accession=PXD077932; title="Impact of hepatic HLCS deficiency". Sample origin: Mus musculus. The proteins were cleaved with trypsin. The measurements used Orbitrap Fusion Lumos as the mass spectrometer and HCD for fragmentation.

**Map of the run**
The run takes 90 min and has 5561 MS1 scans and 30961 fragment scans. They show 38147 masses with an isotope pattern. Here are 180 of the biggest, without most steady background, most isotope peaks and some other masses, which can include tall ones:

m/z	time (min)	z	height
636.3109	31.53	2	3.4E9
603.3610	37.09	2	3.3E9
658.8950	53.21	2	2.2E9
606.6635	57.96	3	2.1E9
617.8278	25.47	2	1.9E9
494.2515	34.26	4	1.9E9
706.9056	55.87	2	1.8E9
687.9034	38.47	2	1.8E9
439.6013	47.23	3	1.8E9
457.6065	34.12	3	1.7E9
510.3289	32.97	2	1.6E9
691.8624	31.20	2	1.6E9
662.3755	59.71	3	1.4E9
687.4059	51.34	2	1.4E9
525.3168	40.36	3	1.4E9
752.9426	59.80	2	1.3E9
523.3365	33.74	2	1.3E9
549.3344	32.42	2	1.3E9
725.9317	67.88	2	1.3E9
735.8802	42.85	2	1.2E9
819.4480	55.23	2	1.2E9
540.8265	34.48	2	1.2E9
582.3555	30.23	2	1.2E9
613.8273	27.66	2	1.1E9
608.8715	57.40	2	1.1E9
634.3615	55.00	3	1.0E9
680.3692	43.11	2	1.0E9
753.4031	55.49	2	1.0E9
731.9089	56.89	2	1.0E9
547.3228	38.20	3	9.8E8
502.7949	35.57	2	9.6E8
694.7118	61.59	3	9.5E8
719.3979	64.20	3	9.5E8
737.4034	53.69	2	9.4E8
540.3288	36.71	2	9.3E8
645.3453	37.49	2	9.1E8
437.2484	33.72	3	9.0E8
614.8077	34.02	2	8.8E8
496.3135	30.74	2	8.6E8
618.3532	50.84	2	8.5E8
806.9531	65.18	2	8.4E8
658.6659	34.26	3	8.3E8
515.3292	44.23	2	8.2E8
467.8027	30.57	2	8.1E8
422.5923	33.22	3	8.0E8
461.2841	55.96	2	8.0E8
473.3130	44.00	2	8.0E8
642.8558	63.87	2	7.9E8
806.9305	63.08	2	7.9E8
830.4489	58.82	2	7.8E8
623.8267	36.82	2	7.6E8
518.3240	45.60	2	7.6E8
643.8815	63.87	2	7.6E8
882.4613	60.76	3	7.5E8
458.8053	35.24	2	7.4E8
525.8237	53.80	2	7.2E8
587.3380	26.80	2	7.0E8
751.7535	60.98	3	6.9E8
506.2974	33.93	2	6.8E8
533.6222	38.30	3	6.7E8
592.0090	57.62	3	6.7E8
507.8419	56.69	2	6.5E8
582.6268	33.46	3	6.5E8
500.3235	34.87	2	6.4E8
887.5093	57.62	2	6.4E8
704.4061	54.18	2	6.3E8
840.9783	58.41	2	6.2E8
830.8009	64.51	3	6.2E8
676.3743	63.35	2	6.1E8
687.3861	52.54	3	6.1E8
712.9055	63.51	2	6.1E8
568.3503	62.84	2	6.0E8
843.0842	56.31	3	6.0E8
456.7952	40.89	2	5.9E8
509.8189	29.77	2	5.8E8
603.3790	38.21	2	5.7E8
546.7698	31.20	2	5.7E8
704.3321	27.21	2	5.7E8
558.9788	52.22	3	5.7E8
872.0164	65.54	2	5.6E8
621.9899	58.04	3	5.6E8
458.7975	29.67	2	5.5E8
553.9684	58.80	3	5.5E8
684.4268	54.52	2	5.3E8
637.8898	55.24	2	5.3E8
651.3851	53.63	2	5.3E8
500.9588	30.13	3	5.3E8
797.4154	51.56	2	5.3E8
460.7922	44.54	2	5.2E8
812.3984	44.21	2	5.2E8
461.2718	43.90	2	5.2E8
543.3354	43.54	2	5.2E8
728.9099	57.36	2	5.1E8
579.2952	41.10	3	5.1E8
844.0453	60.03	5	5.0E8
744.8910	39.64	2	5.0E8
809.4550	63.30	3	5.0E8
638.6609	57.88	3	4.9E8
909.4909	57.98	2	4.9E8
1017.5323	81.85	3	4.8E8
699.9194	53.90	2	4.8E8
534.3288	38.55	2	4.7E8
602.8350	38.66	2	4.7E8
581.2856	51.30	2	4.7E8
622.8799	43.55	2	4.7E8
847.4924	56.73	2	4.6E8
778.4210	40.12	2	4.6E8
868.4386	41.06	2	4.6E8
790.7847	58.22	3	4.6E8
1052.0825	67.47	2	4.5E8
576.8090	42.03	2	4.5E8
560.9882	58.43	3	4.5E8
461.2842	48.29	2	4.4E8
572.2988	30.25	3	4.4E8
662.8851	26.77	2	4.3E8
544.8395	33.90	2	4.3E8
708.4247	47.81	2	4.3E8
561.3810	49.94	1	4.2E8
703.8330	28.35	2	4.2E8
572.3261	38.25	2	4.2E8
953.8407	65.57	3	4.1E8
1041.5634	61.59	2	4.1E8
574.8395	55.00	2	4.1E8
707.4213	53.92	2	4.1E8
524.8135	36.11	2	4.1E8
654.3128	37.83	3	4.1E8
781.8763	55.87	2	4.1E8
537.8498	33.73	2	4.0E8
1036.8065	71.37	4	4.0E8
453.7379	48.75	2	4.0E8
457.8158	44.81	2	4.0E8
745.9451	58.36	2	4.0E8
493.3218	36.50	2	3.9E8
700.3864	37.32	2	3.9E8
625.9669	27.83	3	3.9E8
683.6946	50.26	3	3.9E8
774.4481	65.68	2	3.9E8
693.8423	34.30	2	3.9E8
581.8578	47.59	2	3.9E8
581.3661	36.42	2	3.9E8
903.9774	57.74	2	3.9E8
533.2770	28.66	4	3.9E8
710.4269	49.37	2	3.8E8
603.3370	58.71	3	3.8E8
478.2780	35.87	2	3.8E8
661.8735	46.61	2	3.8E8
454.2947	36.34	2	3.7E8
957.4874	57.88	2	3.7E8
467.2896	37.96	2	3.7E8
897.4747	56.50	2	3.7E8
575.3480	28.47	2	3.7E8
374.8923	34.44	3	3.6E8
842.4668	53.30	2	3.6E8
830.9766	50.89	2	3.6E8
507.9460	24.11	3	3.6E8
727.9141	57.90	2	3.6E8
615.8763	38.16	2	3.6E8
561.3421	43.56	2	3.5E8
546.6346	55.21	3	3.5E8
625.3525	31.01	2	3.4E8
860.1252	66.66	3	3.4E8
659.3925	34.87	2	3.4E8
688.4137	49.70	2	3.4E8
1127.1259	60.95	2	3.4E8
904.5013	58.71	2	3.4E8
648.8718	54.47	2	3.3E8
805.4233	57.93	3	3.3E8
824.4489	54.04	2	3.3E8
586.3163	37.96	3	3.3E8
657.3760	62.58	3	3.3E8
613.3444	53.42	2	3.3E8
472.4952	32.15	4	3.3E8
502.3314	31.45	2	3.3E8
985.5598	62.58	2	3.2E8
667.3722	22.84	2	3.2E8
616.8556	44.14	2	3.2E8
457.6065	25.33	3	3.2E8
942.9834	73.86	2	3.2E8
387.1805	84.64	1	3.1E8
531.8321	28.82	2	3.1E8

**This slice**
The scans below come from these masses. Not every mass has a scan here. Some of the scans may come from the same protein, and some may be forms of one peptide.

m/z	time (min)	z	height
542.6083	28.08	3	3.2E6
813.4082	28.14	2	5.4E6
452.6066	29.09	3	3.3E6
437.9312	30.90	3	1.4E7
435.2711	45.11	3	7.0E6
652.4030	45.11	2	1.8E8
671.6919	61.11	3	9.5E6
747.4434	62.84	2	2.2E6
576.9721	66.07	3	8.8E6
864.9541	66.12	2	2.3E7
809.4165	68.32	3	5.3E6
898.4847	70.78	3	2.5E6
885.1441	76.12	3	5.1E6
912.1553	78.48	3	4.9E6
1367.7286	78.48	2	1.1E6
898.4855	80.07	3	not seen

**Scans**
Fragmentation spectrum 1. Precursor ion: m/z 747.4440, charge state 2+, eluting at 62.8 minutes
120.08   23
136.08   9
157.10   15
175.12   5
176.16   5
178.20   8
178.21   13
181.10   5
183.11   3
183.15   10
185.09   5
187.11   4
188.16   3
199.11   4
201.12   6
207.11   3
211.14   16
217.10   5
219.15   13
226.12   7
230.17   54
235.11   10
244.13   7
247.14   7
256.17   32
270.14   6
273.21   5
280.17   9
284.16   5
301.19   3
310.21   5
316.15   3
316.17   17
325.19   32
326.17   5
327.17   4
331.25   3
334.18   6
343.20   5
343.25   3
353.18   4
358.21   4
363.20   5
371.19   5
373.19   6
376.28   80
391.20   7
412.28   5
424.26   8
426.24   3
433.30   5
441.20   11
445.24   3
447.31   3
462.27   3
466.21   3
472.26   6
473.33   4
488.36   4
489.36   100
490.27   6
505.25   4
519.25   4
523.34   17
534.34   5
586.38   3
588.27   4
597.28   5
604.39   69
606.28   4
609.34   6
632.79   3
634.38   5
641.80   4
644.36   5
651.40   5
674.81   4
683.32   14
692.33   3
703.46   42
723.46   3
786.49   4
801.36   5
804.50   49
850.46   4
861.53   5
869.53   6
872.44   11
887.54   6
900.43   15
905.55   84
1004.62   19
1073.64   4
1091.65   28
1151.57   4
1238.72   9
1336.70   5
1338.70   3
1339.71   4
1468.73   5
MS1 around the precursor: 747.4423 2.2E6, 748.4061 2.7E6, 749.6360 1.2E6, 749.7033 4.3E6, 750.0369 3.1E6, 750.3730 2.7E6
First choice: GVVFSVTTVDLK[+229.1629] - very high
Source protein: Chloride intracellular channel protein 4 (Clic4, Q9QYB1)
Identified fragments: Imm-F (120.08), b2 (157.10), internal VT-H2O (183.11), internal SV (187.11), internal VT (201.12), internal FS-CO (207.11), internal FS-H2O (217.10), internal VF-CO (219.15), intact tag (230.17), internal FS (235.11), internal VF (247.14), b3 (256.17), internal TVD (316.15), internal VFS-H2O (316.17), internal VFS (334.18), y1 (376.28), a5 (462.27), b5-H2O (472.26), y2 (489.36), b5 (490.27), y3-H2O (586.38), y3 (604.39), y4 (703.46), y5-H2O (786.49), y5 (804.50), y6-H2O (887.54), y6 (905.55), y7 (1004.62), y8-H2O (1073.64), y8 (1091.65), y9 (1238.72)

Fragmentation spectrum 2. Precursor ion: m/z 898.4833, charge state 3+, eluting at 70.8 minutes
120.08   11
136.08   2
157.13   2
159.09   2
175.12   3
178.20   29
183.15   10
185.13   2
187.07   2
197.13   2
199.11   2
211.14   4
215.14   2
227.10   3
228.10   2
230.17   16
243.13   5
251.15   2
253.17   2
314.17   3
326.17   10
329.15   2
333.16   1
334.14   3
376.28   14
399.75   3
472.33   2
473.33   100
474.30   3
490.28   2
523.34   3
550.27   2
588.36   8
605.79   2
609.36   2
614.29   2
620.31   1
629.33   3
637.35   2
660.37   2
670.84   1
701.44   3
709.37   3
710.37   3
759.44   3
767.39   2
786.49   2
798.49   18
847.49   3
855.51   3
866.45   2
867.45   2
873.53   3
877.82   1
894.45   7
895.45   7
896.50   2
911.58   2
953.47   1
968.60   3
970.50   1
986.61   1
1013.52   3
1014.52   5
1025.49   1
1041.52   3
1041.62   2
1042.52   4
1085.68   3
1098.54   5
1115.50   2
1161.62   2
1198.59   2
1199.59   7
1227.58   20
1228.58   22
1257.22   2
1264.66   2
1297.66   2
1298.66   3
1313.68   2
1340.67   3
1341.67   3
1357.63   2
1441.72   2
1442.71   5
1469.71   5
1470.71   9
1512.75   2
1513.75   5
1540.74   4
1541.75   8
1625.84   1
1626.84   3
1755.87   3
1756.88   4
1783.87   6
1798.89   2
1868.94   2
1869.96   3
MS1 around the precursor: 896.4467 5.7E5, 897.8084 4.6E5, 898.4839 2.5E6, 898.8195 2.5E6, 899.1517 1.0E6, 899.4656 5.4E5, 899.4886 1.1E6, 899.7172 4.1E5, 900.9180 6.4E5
First choice: IREYFGQFGEIEAIELPIDPK[+229.1629] - very high
Source protein: Heterogeneous nuclear ribonucleoprotein A/B (Hnrnpab, Q99020)
Identified fragments: Imm-F (120.08), Imm-Y (136.08), internal AI-CO (157.13), internal LP-CO (183.15), internal AI (185.13), internal GE (187.07), internal LP (211.14), internal EI-CO (215.14), intact tag (230.17), internal EI (243.13), b2-NH3 (253.17), internal IEA (314.17), internal PID (326.17), internal FGQ (333.16), internal FGE (334.14), y1 (376.28), y5^2 (399.75), y2 (473.33), y3 (588.36), b10^2 (614.29), b11^2 (670.84), y4 (701.44), b5 (709.37), y5 (798.49), a7 (866.45), a7 iso1 (867.45), b7 (894.45), b7 iso1 (895.45), y6 (911.58), a8 (1013.52), b8 (1041.52), b9 (1098.54), a10 (1199.59), b10 (1227.58), b10 iso1 (1228.58), b11 (1340.67), b11 iso1 (1341.67), a12 (1441.72), b12 (1469.71), a13 (1512.75), b13 (1540.74), b13 iso1 (1541.75)

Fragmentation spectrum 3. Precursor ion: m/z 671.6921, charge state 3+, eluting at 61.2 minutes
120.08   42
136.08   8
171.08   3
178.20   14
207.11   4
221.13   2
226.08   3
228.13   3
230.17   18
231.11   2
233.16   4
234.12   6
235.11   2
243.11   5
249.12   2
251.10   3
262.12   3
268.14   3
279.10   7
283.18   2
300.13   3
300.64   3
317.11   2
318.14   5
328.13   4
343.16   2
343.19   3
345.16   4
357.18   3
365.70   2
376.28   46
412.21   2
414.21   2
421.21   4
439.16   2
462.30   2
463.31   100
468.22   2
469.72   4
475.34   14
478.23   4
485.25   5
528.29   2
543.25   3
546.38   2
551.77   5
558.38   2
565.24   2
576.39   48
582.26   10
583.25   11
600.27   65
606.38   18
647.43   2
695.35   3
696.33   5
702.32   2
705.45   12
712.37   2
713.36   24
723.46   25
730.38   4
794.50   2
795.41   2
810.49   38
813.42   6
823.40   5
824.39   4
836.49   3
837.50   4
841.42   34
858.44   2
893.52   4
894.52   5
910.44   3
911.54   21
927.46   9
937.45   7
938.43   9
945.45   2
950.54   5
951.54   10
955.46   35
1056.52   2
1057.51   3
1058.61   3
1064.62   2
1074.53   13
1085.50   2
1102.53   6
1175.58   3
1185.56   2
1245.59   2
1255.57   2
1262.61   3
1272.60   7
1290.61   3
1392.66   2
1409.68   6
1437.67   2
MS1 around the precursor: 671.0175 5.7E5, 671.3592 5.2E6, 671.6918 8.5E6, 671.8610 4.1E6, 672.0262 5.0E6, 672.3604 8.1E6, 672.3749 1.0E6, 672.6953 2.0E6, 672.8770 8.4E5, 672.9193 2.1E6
First choice: QREADIQNFTSFISK[+229.1629] - very high
Source protein: Enoyl-CoA delta isomerase 1, mitochondrial (Eci1, P42125)
Identified fragments: Imm-F (120.08), internal SF-CO (207.11), internal FT-CO (221.13), intact tag (230.17), internal FT-H2O (231.11), b4-H2O^2 (234.12), internal SF (235.11), internal QN (243.11), internal FT (249.12), internal NF (262.12), b2-NH3 (268.14), b5^2 (300.64), b6^2 (357.18), y1 (376.28), b7-H2O^2 (412.21), b3 (414.21), b7^2 (421.21), y2 (463.31), b4-NH3 (468.22), b8-NH3^2 (469.72), b8^2 (478.23), b4 (485.25), b9-NH3^2 (543.25), b9^2 (551.77), y3-H2O (558.38), y3 (576.39), b5-H2O (582.26), b5-NH3 (583.25), b5 (600.27), b6-H2O (695.35), b6-NH3 (696.33), y4-H2O (705.45), b6 (713.36), y4 (723.46), y5 (810.49), a7 (813.42), b7-H2O (823.40), b7-NH3 (824.39), b7 (841.42), y6-NH3 (894.52), y6 (911.54), a8 (927.46), b8-H2O (937.45), b8-NH3 (938.43), b8 (955.46), y7 (1058.61), a9 (1074.53), b9-NH3 (1085.50), b9 (1102.53), b10-H2O (1185.56), a11 (1262.61), b11-H2O (1272.60), b11 (1290.61), a12 (1409.68), b12 (1437.67)

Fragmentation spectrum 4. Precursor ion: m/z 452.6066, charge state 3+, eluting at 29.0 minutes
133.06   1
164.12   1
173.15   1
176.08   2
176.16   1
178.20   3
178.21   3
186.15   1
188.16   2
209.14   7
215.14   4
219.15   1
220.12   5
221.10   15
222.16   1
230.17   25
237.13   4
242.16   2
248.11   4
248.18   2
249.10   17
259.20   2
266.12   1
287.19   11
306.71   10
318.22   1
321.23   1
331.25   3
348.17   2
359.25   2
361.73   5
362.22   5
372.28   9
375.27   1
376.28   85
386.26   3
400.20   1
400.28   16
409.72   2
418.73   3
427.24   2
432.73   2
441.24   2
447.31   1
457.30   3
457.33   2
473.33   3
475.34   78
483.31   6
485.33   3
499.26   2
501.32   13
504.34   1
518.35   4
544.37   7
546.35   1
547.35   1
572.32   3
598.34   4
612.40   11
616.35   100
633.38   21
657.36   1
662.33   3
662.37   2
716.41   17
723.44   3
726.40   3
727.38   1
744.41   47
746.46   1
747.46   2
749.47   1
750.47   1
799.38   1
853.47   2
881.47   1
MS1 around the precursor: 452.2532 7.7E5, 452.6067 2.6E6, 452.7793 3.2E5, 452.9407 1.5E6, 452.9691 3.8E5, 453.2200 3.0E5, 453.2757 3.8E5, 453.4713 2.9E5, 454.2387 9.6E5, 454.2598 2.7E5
First choice: [+229.1629]-GLTDQHVK[+229.1629] - very high
Source protein: 3-ketoacyl-CoA thiolase, mitochondrial (Acaa2, Q8BWT1)
Identified fragments: internal HV-CO (209.14), internal LT (215.14), intact tag (230.17), internal HV (237.13), a1 (259.20), internal QH (266.12), b1 (287.19), y3^2 (306.71), y1-NH3 (359.25), y4-NH3^2 (362.22), a2 (372.28), y1 (376.28), b2 (400.28), b6-NH3^2 (432.73), b6^2 (441.24), y2-H2O (457.33), a3 (473.33), y2 (475.34), b3-H2O (483.31), b3 (501.32), b4-H2O (598.34), y3 (612.40), b4 (616.35), a5 (716.41), y4-NH3 (723.44), b5-H2O (726.40), b5-NH3 (727.38), b5 (744.41), a6 (853.47), b6 (881.47)

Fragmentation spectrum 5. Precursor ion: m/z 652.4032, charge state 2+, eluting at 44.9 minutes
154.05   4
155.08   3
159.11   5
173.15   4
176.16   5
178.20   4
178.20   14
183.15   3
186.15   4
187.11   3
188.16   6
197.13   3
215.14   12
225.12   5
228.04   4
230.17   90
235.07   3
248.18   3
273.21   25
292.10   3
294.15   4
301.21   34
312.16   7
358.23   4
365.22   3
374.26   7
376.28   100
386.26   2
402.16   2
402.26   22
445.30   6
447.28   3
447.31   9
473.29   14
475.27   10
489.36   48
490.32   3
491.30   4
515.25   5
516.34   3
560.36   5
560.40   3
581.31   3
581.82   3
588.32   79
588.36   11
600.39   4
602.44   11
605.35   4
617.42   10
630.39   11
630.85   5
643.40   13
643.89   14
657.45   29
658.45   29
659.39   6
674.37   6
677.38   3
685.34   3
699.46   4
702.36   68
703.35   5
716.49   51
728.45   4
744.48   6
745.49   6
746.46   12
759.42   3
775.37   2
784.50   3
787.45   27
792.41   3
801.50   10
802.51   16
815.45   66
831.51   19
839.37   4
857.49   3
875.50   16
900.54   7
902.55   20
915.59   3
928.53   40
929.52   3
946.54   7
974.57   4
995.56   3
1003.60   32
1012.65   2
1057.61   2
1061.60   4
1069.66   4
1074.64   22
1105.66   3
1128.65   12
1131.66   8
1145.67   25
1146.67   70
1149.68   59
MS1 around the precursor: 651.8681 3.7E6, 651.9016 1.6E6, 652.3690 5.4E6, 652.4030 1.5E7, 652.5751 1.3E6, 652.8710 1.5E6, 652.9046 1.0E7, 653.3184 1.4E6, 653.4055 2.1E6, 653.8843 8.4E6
First choice: [+229.1629]-ATADNLIK[+229.1629] - very high
Source protein: Enoyl-CoA delta isomerase 1, mitochondrial (Eci1, P42125)
Identified fragments: intact tag (230.17), a1 (273.21), b1 (301.21), a2 (374.26), y1 (376.28), internal TADN (402.16), b2 (402.26), a3 (445.30), b3 (473.29), y2 (489.36), b4 (588.32), y3 (602.44), parent-H2O^2 (643.40), parent-NH3^2 (643.89), a5 (674.37), b5-NH3 (685.34), y4-NH3 (699.46), b5 (702.36), y4 (716.49), a6 (787.45), b6 (815.45), y5 (831.51), a7 (900.54), y6 (902.55), b7 (928.53), y7 (1003.60)

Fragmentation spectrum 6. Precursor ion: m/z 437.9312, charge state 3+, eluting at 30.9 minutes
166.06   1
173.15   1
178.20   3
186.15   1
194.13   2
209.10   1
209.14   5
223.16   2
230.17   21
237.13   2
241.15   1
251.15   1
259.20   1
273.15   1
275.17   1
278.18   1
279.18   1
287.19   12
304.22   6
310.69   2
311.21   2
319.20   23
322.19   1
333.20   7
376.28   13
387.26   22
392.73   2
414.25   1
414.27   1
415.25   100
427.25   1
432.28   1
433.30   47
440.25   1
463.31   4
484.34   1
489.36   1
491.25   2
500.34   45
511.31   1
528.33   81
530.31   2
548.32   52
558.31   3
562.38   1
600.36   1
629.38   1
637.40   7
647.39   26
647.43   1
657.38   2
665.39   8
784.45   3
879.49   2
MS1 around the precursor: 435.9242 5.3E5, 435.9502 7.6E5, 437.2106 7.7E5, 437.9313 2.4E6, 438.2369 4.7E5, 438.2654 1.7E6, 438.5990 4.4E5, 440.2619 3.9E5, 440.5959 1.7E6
First choice: [+229.1629]-GQLHVDGK[+229.1629] - very high
Source protein: Phosphoribosylformylglycinamidine synthase (Pfas, Q5SUR0)
Identified fragments: internal HV-CO (209.14), internal LH-CO (223.16), intact tag (230.17), internal HV (237.13), internal LH (251.15), a1 (259.20), b1 (287.19), b4^2 (333.20), y1 (376.28), a2 (387.26), y5^2 (392.73), b2 (415.25), y2 (433.30), b6^2 (440.25), a3 (500.34), b3-NH3 (511.31), b3 (528.33), y3-H2O (530.31), y3 (548.32), y4-H2O (629.38), a4 (637.40), y4 (647.39), b4 (665.39), y5 (784.45), b6 (879.49)

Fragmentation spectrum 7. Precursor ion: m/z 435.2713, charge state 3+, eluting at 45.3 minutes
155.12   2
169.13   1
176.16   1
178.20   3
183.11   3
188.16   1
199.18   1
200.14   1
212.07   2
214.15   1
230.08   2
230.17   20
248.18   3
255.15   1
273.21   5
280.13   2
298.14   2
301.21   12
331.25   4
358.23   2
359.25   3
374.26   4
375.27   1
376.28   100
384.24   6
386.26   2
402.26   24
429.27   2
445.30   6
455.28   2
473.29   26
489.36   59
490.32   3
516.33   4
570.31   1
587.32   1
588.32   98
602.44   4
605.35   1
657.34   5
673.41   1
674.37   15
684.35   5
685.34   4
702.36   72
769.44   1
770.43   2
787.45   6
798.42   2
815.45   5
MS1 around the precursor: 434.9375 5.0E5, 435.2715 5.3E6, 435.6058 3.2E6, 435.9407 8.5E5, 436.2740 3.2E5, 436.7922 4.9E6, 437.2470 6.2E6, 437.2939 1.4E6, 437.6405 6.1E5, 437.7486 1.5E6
Same neutral mass as scan 5, in a different charge state and at about the same time. Recurring here: that scan's b2, b3, b4, b5, b6, y1, y2 and y3.
First choice: [+229.1629]-ATADNLIK[+229.1629] - very high
Source protein: Enoyl-CoA delta isomerase 1, mitochondrial (Eci1, P42125)
Identified fragments: internal DN (230.08), intact tag (230.17), a1 (273.21), b1 (301.21), y1-NH3 (359.25), a2 (374.26), y1 (376.28), b2-H2O (384.24), b2 (402.26), parent-H2O^3 (429.27), a3 (445.30), b3-H2O (455.28), b3 (473.29), y2 (489.36), b4-H2O (570.31), b4 (588.32), y3 (602.44), a5 (674.37), b5-H2O (684.35), b5-NH3 (685.34), b5 (702.36), a6 (787.45), b6-NH3 (798.42), b6 (815.45)

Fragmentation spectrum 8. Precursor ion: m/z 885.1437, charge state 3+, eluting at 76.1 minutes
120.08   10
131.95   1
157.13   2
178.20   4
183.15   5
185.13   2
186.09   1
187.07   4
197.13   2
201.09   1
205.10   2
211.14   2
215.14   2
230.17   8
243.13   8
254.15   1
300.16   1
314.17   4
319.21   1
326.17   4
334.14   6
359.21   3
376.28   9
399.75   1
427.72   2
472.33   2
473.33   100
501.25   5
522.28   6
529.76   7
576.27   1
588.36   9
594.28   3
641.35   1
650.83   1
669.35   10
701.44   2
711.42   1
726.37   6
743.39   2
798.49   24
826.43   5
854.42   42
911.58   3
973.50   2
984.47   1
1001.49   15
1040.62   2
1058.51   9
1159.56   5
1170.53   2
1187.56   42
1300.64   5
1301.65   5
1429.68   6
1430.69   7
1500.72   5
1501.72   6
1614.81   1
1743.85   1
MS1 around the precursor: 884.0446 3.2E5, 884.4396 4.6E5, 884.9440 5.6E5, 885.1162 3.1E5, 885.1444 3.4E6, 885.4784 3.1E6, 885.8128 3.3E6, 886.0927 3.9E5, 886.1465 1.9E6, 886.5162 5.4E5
Compared with scan 2, the neutral mass is about 40.02 Da lighter. Shared peaks include that scan's y1, y2, y3, y4, y5, y5^2 and y6. Moved by the same mass: that scan's b5 to 669.35 (b3 here), b7 to 854.42 (b5 here), b8 to 1001.49 (b6 here), b9 to 1058.51 (b7 here), b10 to 1187.56 (b8 here).
First choice: [+229.1629]-EYFGQFGEIEAIELPIDPK[+229.1629] - very high
Source protein: Heterogeneous nuclear ribonucleoprotein A/B (Hnrnpab, Q99020)
Identified fragments: Imm-F (120.08), internal AI-CO (157.13), internal LP-CO (183.15), internal AI (185.13), internal GQ (186.09), internal GE (187.07), internal EA (201.09), internal FG (205.10), internal LP (211.14), internal EI-CO (215.14), intact tag (230.17), internal EI (243.13), internal GEI (300.16), internal IEA (314.17), internal PID (326.17), internal FGE (334.14), b1 (359.21), y1 (376.28), y5^2 (399.75), y2 (473.33), b2 (522.28), y3 (588.36), a3 (641.35), b3 (669.35), y4 (701.44), b4 (726.37), y5 (798.49), a5 (826.43), b5 (854.42), y6 (911.58), a6 (973.50), b6-NH3 (984.47), b6 (1001.49), y7 (1040.62), b7 (1058.51), a8 (1159.56), b8-NH3 (1170.53), b8 (1187.56), b9 (1300.64), b9 iso1 (1301.65), b10 (1429.68), b10 iso1 (1430.69), b11 (1500.72), b11 iso1 (1501.72)

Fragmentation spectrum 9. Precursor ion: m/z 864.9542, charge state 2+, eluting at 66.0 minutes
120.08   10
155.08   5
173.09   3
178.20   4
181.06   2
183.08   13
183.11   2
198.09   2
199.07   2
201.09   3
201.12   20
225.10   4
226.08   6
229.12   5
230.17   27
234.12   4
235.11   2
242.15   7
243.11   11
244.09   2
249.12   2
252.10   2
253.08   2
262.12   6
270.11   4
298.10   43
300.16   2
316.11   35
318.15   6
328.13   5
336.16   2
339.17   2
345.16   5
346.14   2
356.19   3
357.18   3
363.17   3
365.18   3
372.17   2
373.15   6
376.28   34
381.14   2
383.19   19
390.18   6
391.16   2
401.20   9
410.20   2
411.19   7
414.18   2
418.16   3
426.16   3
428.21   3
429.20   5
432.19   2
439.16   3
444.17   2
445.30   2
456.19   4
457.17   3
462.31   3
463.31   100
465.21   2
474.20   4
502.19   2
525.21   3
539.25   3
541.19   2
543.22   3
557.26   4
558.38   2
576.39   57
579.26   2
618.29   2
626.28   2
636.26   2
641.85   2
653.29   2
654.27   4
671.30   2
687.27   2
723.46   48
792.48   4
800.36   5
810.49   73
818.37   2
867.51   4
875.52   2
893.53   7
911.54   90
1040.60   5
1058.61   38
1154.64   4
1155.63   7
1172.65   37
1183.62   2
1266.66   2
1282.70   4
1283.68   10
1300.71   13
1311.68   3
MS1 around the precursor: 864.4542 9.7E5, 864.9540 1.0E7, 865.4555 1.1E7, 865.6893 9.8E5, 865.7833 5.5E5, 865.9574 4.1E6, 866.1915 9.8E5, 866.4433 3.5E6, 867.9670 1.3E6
Against scan 3, the neutral mass is about 284.16 Da lighter. Recurring here: scan 3's y1, y2, y3, y4, y5, y6 and y7. Moved by the same mass: scan 3's b4 to 201.09 (b2 here), b5 to 316.11 (b3 here), b6 to 429.20 (b4 here), b7 to 557.26 (b5 here), b8 to 671.30 (b6 here).
First choice: EADIQNFTSFISK[+229.1629] - very high
Source protein: Enoyl-CoA delta isomerase 1, mitochondrial (Eci1, P42125)
Identified fragments: Imm-F (120.08), a2 (173.09), b2-H2O (183.08), internal IS-H2O (183.11), b2 (201.09), internal IS (201.12), internal DI (229.12), intact tag (230.17), internal NF-CO (234.12), internal SF (235.11), internal IQ (242.15), internal QN (243.11), internal FT (249.12), internal NF (262.12), b3-H2O (298.10), internal ADI (300.16), b3 (316.11), internal FTS-H2O (318.15), internal FTS (336.16), internal NFT-H2O (345.16), internal IQN (356.19), internal DIQ (357.18), internal NFT (363.17), y1 (376.28), internal QNF (390.18), a4 (401.20), b4-H2O (411.19), internal ADIQ (428.21), b4 (429.20), y2-H2O (445.30), y2 (463.31), b5-H2O (539.25), b5 (557.26), y3-H2O (558.38), y3 (576.39), y9-H2O^2 (641.85), b6-H2O (653.29), b6-NH3 (654.27), b6 (671.30), y4 (723.46), y5-H2O (792.48), b7-H2O (800.36), y5 (810.49), b7 (818.37), y6-H2O (893.53), y6 (911.54), y7-H2O (1040.60), y7 (1058.61), y8-H2O (1154.64), y8-NH3 (1155.63), y8 (1172.65), y9-H2O (1282.70), y9-NH3 (1283.68), y9 (1300.71)

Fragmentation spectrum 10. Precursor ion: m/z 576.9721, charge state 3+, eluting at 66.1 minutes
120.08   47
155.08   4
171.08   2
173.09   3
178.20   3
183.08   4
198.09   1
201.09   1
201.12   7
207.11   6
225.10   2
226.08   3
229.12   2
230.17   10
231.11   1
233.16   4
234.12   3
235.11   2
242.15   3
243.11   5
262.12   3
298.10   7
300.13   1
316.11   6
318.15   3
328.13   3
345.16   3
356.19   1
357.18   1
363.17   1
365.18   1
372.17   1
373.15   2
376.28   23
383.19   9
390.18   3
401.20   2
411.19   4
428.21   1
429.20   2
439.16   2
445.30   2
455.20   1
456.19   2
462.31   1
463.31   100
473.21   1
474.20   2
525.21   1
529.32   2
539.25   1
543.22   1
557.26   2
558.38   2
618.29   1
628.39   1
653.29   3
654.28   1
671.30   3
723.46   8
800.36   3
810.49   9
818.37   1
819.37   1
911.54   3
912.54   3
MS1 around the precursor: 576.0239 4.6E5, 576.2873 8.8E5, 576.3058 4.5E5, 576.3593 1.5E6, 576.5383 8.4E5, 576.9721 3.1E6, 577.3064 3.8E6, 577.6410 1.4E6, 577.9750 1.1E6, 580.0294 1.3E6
Same neutral mass as scan 9, at another charge and at about the same time. The peaks in common include scan 9's b5, b6, b7, y1, y2, y4, y5 and y6.
First choice: EADIQNFTSFISK[+229.1629] - very high
Source protein: Enoyl-CoA delta isomerase 1, mitochondrial (Eci1, P42125)
Identified fragments: Imm-F (120.08), a2 (173.09), b2-H2O (183.08), b2 (201.09), internal IS (201.12), internal SF-CO (207.11), internal DI (229.12), intact tag (230.17), internal NF-CO (234.12), internal SF (235.11), internal IQ (242.15), internal QN (243.11), internal NF (262.12), b3-H2O (298.10), b3 (316.11), internal NFT-H2O (345.16), internal IQN (356.19), internal DIQ (357.18), internal NFT (363.17), y1 (376.28), internal QNF (390.18), a4 (401.20), b4-H2O (411.19), internal ADIQ (428.21), b4 (429.20), y2-H2O (445.30), y2 (463.31), b5-H2O (539.25), b5 (557.26), y3-H2O (558.38), b6-H2O (653.29), b6-NH3 (654.28), b6 (671.30), y4 (723.46), b7-H2O (800.36), y5 (810.49), b7 (818.37), y6 (911.54), y6 iso1 (912.54)

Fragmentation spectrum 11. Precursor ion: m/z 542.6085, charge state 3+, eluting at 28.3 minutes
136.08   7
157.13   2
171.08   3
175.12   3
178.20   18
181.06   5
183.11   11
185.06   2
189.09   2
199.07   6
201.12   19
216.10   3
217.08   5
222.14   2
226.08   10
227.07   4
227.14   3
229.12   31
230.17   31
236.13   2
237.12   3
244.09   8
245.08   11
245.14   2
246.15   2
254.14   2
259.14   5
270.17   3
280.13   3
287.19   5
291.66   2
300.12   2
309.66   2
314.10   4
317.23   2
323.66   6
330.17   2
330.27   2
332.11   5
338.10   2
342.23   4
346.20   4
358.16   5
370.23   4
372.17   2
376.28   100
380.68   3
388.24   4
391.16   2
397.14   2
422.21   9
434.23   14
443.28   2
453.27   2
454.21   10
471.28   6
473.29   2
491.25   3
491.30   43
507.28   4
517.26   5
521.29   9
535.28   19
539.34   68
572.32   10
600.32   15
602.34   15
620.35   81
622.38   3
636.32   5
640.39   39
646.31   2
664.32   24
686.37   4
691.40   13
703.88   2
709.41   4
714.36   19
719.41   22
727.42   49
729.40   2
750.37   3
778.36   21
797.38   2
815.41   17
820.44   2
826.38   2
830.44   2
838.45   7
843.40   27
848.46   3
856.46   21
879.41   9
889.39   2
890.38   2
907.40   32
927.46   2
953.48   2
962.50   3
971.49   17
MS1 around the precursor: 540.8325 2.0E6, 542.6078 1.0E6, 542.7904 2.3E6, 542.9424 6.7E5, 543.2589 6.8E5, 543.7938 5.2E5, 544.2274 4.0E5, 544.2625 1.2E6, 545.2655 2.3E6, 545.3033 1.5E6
First choice: [+229.1629]-GM[+15.9949]TENEVEDK[+229.1629] - very high
Source protein: Cullin-2 (Cul2, Q9D4H8)
Identified fragments: intact tag (230.17), y2^2 (246.15), b1 (287.19), internal EVE (358.16), b2-CH4SO (370.23), y1 (376.28), b2 (434.23), b3-CH4SO (471.28), y2-H2O (473.29), y2 (491.30), a3 (507.28), b3-H2O (517.26), b3 (535.28), b4-CH4SO (600.32), y3-H2O (602.34), y3 (620.35), a4 (636.32), b4-H2O (646.31), b4 (664.32), b5-CH4SO (714.36), y4 (719.41), a5 (750.37), b5 (778.36), y5-H2O (830.44), b6-CH4SO (843.40), y5 (848.46), a6 (879.41), b6-H2O (889.39), b6-NH3 (890.38), b6 (907.40), y6 (962.50)

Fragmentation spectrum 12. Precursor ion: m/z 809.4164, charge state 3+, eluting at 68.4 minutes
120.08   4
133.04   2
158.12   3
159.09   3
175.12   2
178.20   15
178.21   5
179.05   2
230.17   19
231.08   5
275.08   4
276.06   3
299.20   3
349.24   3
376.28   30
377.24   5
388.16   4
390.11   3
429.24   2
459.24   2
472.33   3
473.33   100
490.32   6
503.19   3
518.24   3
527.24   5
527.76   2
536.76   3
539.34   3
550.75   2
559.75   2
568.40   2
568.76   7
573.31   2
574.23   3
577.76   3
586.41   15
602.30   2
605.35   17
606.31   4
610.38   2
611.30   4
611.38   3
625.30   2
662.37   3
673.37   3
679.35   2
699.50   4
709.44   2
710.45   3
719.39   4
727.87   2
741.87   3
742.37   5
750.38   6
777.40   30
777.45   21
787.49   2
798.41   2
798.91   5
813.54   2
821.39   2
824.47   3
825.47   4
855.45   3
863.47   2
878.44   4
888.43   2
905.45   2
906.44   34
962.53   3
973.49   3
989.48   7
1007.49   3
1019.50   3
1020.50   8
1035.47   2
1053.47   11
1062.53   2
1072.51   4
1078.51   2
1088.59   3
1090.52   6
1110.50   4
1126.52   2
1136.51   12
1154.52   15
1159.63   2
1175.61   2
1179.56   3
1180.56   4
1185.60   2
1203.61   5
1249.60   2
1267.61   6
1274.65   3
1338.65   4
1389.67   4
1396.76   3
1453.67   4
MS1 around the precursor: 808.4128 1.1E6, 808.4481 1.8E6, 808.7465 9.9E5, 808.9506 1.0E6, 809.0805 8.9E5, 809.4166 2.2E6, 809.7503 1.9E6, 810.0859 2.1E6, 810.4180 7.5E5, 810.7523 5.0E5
First choice: [+229.1629]-FLDGDEM[+15.9949]TLADC[+57.0215]NLLPK[+229.1629] - very high
Source protein: Chloride intracellular channel protein 4 (Clic4, Q9QYB1)
Identified fragments: Imm-F (120.08), Imm-C(cam) (133.04), intact tag (230.17), internal C[+57.0215]N (275.08), internal DC[+57.0215] (276.06), a1 (349.24), y1 (376.28), b1 (377.24), internal C[+57.0215]NL (388.16), internal DC[+57.0215]N (390.11), y2 (473.33), b2 (490.32), internal DC[+57.0215]NL (503.19), y3-H2O (568.40), y3 (586.41), b3 (605.35), b4 (662.37), y4 (699.50), b5 (777.40), y5 (813.54), a6 (878.44), b6-H2O (888.43), b6 (906.44), b7-CH4SO (989.48), b7-H2O (1035.47), b7 (1053.47), y7 (1088.59), b8-CH4SO (1090.52), a8 (1126.52), b8-H2O (1136.51), b8 (1154.52), y8 (1159.63), b9-CH4SO (1203.61), b9-H2O (1249.60), b9 (1267.61), b10-CH4SO (1274.65), b10 (1338.65), b11-CH4SO (1389.67), b11 (1453.67)

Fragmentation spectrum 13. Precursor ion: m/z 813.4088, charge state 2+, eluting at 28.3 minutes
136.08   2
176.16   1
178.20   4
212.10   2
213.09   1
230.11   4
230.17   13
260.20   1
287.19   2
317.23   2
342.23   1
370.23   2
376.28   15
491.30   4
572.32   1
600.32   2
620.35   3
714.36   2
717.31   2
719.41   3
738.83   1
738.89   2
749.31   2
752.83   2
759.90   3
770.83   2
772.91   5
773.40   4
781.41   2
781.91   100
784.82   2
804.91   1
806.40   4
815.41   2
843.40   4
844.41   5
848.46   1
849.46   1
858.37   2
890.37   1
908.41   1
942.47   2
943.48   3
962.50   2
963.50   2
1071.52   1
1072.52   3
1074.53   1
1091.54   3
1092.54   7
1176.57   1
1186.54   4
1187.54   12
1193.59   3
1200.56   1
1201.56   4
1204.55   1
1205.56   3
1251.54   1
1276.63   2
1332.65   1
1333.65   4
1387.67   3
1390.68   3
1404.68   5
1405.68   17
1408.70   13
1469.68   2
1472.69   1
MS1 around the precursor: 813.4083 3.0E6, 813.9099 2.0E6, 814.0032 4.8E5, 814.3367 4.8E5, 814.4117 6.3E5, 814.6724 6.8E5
The same neutral mass as scan 11, at another charge and at about the same time. The peaks in common include scan 11's b1, y1, y2, y3, y4, y5 and y6.
First choice: [+229.1629]-GM[+15.9949]TENEVEDK[+229.1629] - high
Source protein: Cullin-2 (Cul2, Q9D4H8)
Identified fragments: intact tag (230.17), b1 (287.19), b2-CH4SO (370.23), y1 (376.28), y2 (491.30), b4-CH4SO (600.32), y3 (620.35), b5-CH4SO (714.36), y4 (719.41), parent-CH4SO^2 (781.41), b6-CH4SO (843.40), y5 (848.46), y5 iso1 (849.46), b6-NH3 (890.37), b7-CH4SO (942.47), y6 (962.50), y6 iso1 (963.50), b8-CH4SO (1071.52), y7 (1091.54), b9-CH4SO (1186.54)

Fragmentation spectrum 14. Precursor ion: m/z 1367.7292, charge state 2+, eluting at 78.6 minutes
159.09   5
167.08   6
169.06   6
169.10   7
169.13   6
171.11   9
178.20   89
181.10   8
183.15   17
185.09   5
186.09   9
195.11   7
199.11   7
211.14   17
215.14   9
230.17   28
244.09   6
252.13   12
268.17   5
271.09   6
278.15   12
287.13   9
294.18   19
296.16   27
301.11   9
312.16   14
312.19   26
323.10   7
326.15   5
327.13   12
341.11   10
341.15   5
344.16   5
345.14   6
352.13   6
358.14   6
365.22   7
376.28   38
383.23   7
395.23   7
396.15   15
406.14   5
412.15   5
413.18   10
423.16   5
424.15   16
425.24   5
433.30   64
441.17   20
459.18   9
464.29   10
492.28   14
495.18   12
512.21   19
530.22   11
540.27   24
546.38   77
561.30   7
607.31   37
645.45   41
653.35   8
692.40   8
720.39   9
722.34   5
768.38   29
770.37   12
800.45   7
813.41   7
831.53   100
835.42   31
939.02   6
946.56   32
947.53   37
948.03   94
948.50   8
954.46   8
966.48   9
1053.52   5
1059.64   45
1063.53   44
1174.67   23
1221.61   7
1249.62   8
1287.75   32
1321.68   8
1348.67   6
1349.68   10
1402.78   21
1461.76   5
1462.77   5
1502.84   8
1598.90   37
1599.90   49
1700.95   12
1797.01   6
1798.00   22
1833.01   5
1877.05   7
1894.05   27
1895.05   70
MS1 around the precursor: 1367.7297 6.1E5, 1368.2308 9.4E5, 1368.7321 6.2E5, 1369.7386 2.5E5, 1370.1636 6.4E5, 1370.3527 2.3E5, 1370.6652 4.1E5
First choice: TGQGDAPLTPPTPVDLDLDWVLGK[+229.1629] - very high
Source protein: Phosphoribosylformylglycinamidine synthase (Pfas, Q5SUR0)
Identified fragments: Imm-W (159.09), intact tag (230.17), internal GDA (244.09), internal TPP-H2O (278.15), b3 (287.13), internal PLT-H2O (294.18), internal TPP (296.16), internal QGD (301.11), internal PVD (312.16), internal PLT (312.19), b4-H2O (326.15), b4-NH3 (327.13), internal GDAP (341.15), b4 (344.16), internal GQGD (358.14), y1 (376.28), internal APLT (383.23), internal PTPV (395.23), internal PVDL (425.24), y2 (433.30), b5-H2O (441.17), b5 (459.18), internal PPTPV (492.28), b6-H2O (512.21), b6 (530.22), internal PVDLD (540.27), y3 (546.38), internal PPTPVD (607.31), y4 (645.45), internal PVDLDL (653.35), b8-H2O (722.34), y5 (831.53), y15-NH3^2 (939.02), y6 (946.56), y15^2 (947.53), y7 (1059.64), y8 (1174.67), y9 (1287.75), y10 (1402.78), y12 (1598.90), y12 iso1 (1599.90), y14 (1797.01), y15 (1894.05)

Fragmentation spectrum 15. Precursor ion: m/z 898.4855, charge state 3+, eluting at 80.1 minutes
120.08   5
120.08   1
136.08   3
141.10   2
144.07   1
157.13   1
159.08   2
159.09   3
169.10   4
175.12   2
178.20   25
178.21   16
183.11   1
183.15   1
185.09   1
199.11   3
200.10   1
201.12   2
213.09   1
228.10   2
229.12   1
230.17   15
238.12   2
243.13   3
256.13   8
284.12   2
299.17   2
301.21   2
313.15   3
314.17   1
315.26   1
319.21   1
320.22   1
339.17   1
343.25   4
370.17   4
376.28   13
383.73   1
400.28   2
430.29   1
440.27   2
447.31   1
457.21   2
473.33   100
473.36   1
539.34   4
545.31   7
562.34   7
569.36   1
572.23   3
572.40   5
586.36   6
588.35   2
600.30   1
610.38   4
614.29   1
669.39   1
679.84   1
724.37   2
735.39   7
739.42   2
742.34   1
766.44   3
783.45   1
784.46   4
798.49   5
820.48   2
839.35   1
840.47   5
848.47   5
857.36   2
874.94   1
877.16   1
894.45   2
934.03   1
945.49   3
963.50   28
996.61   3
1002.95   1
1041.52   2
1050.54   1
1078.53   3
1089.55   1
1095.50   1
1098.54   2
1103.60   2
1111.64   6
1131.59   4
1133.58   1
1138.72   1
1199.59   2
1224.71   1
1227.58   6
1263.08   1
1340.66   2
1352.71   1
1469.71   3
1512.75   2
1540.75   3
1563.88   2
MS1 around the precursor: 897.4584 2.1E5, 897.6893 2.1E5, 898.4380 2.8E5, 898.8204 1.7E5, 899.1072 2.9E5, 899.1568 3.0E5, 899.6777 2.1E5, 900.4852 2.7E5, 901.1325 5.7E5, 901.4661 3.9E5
Same precursor as scan 2, but 9 min later. Shared peaks include scan 2's b10^2, b11, b12, b13, y1, y2, y3 and y5.
First choice: IREYFGQFGEIEAIELPIDPK[+229.1629] - very high
Source protein: Heterogeneous nuclear ribonucleoprotein A/B (Hnrnpab, Q99020)
Identified fragments: Imm-F (120.08), Imm-Y (136.08), intact tag (230.17), internal IEA (314.17), y1 (376.28), y2 (473.33), y3 (588.35), b10^2 (614.29), y5 (798.49), b7 (894.45), b8 (1041.52), b9 (1098.54), a10 (1199.59), b10 (1227.58), b11 (1340.66), b12 (1469.71), a13 (1512.75), b13 (1540.75)

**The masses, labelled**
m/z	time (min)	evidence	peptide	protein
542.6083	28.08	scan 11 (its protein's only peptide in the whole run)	[+229.1629]-GM[+15.9949]TENEVEDK[+229.1629]	Cul2 (rests on one peptide)
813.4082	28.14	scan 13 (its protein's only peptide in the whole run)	[+229.1629]-GM[+15.9949]TENEVEDK[+229.1629]	Cul2 (rests on one peptide)
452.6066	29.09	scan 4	[+229.1629]-GLTDQHVK[+229.1629]	Acaa2
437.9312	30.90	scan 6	[+229.1629]-GQLHVDGK[+229.1629]	Pfas
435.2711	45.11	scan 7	[+229.1629]-ATADNLIK[+229.1629]	Eci1
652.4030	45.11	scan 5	[+229.1629]-ATADNLIK[+229.1629]	Eci1
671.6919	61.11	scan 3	QREADIQNFTSFISK[+229.1629]	Eci1
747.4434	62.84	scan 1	GVVFSVTTVDLK[+229.1629]	Clic4
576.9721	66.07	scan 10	EADIQNFTSFISK[+229.1629]	Eci1
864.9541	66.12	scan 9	EADIQNFTSFISK[+229.1629]	Eci1
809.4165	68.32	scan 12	[+229.1629]-FLDGDEM[+15.9949]TLADC[+57.0215]NLLPK[+229.1629]	Clic4
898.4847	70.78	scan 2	IREYFGQFGEIEAIELPIDPK[+229.1629]	Hnrnpab
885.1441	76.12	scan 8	[+229.1629]-EYFGQFGEIEAIELPIDPK[+229.1629]	Hnrnpab
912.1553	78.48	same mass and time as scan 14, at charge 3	TGQGDAPLTPPTPVDLDLDWVLGK[+229.1629]	Pfas
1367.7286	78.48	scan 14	TGQGDAPLTPPTPVDLDLDWVLGK[+229.1629]	Pfas
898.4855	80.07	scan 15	IREYFGQFGEIEAIELPIDPK[+229.1629]	Hnrnpab

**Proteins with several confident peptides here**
- Scans 1 and 12: 2 peptides of Chloride intracellular channel protein 4 (Clic4, Q9QYB1). These scans cover residues 49-60 and 178-194 of its 253 residues.
- Scans 2, 8 and 15: 2 peptides of Heterogeneous nuclear ribonucleoprotein A/B (Hnrnpab, Q99020). These scans cover residues 175-195 of its 285 residues.
- Scans 3, 5, 7, 9 and 10: 3 peptides of Enoyl-CoA delta isomerase 1, mitochondrial (Eci1, P42125). These scans cover residues 248-270 of its 289 residues.
- Scans 6 and 14: 2 peptides of Phosphoribosylformylglycinamidine synthase (Pfas, Q5SUR0). These scans cover residues 237-244 and 611-634 of its 1337 residues.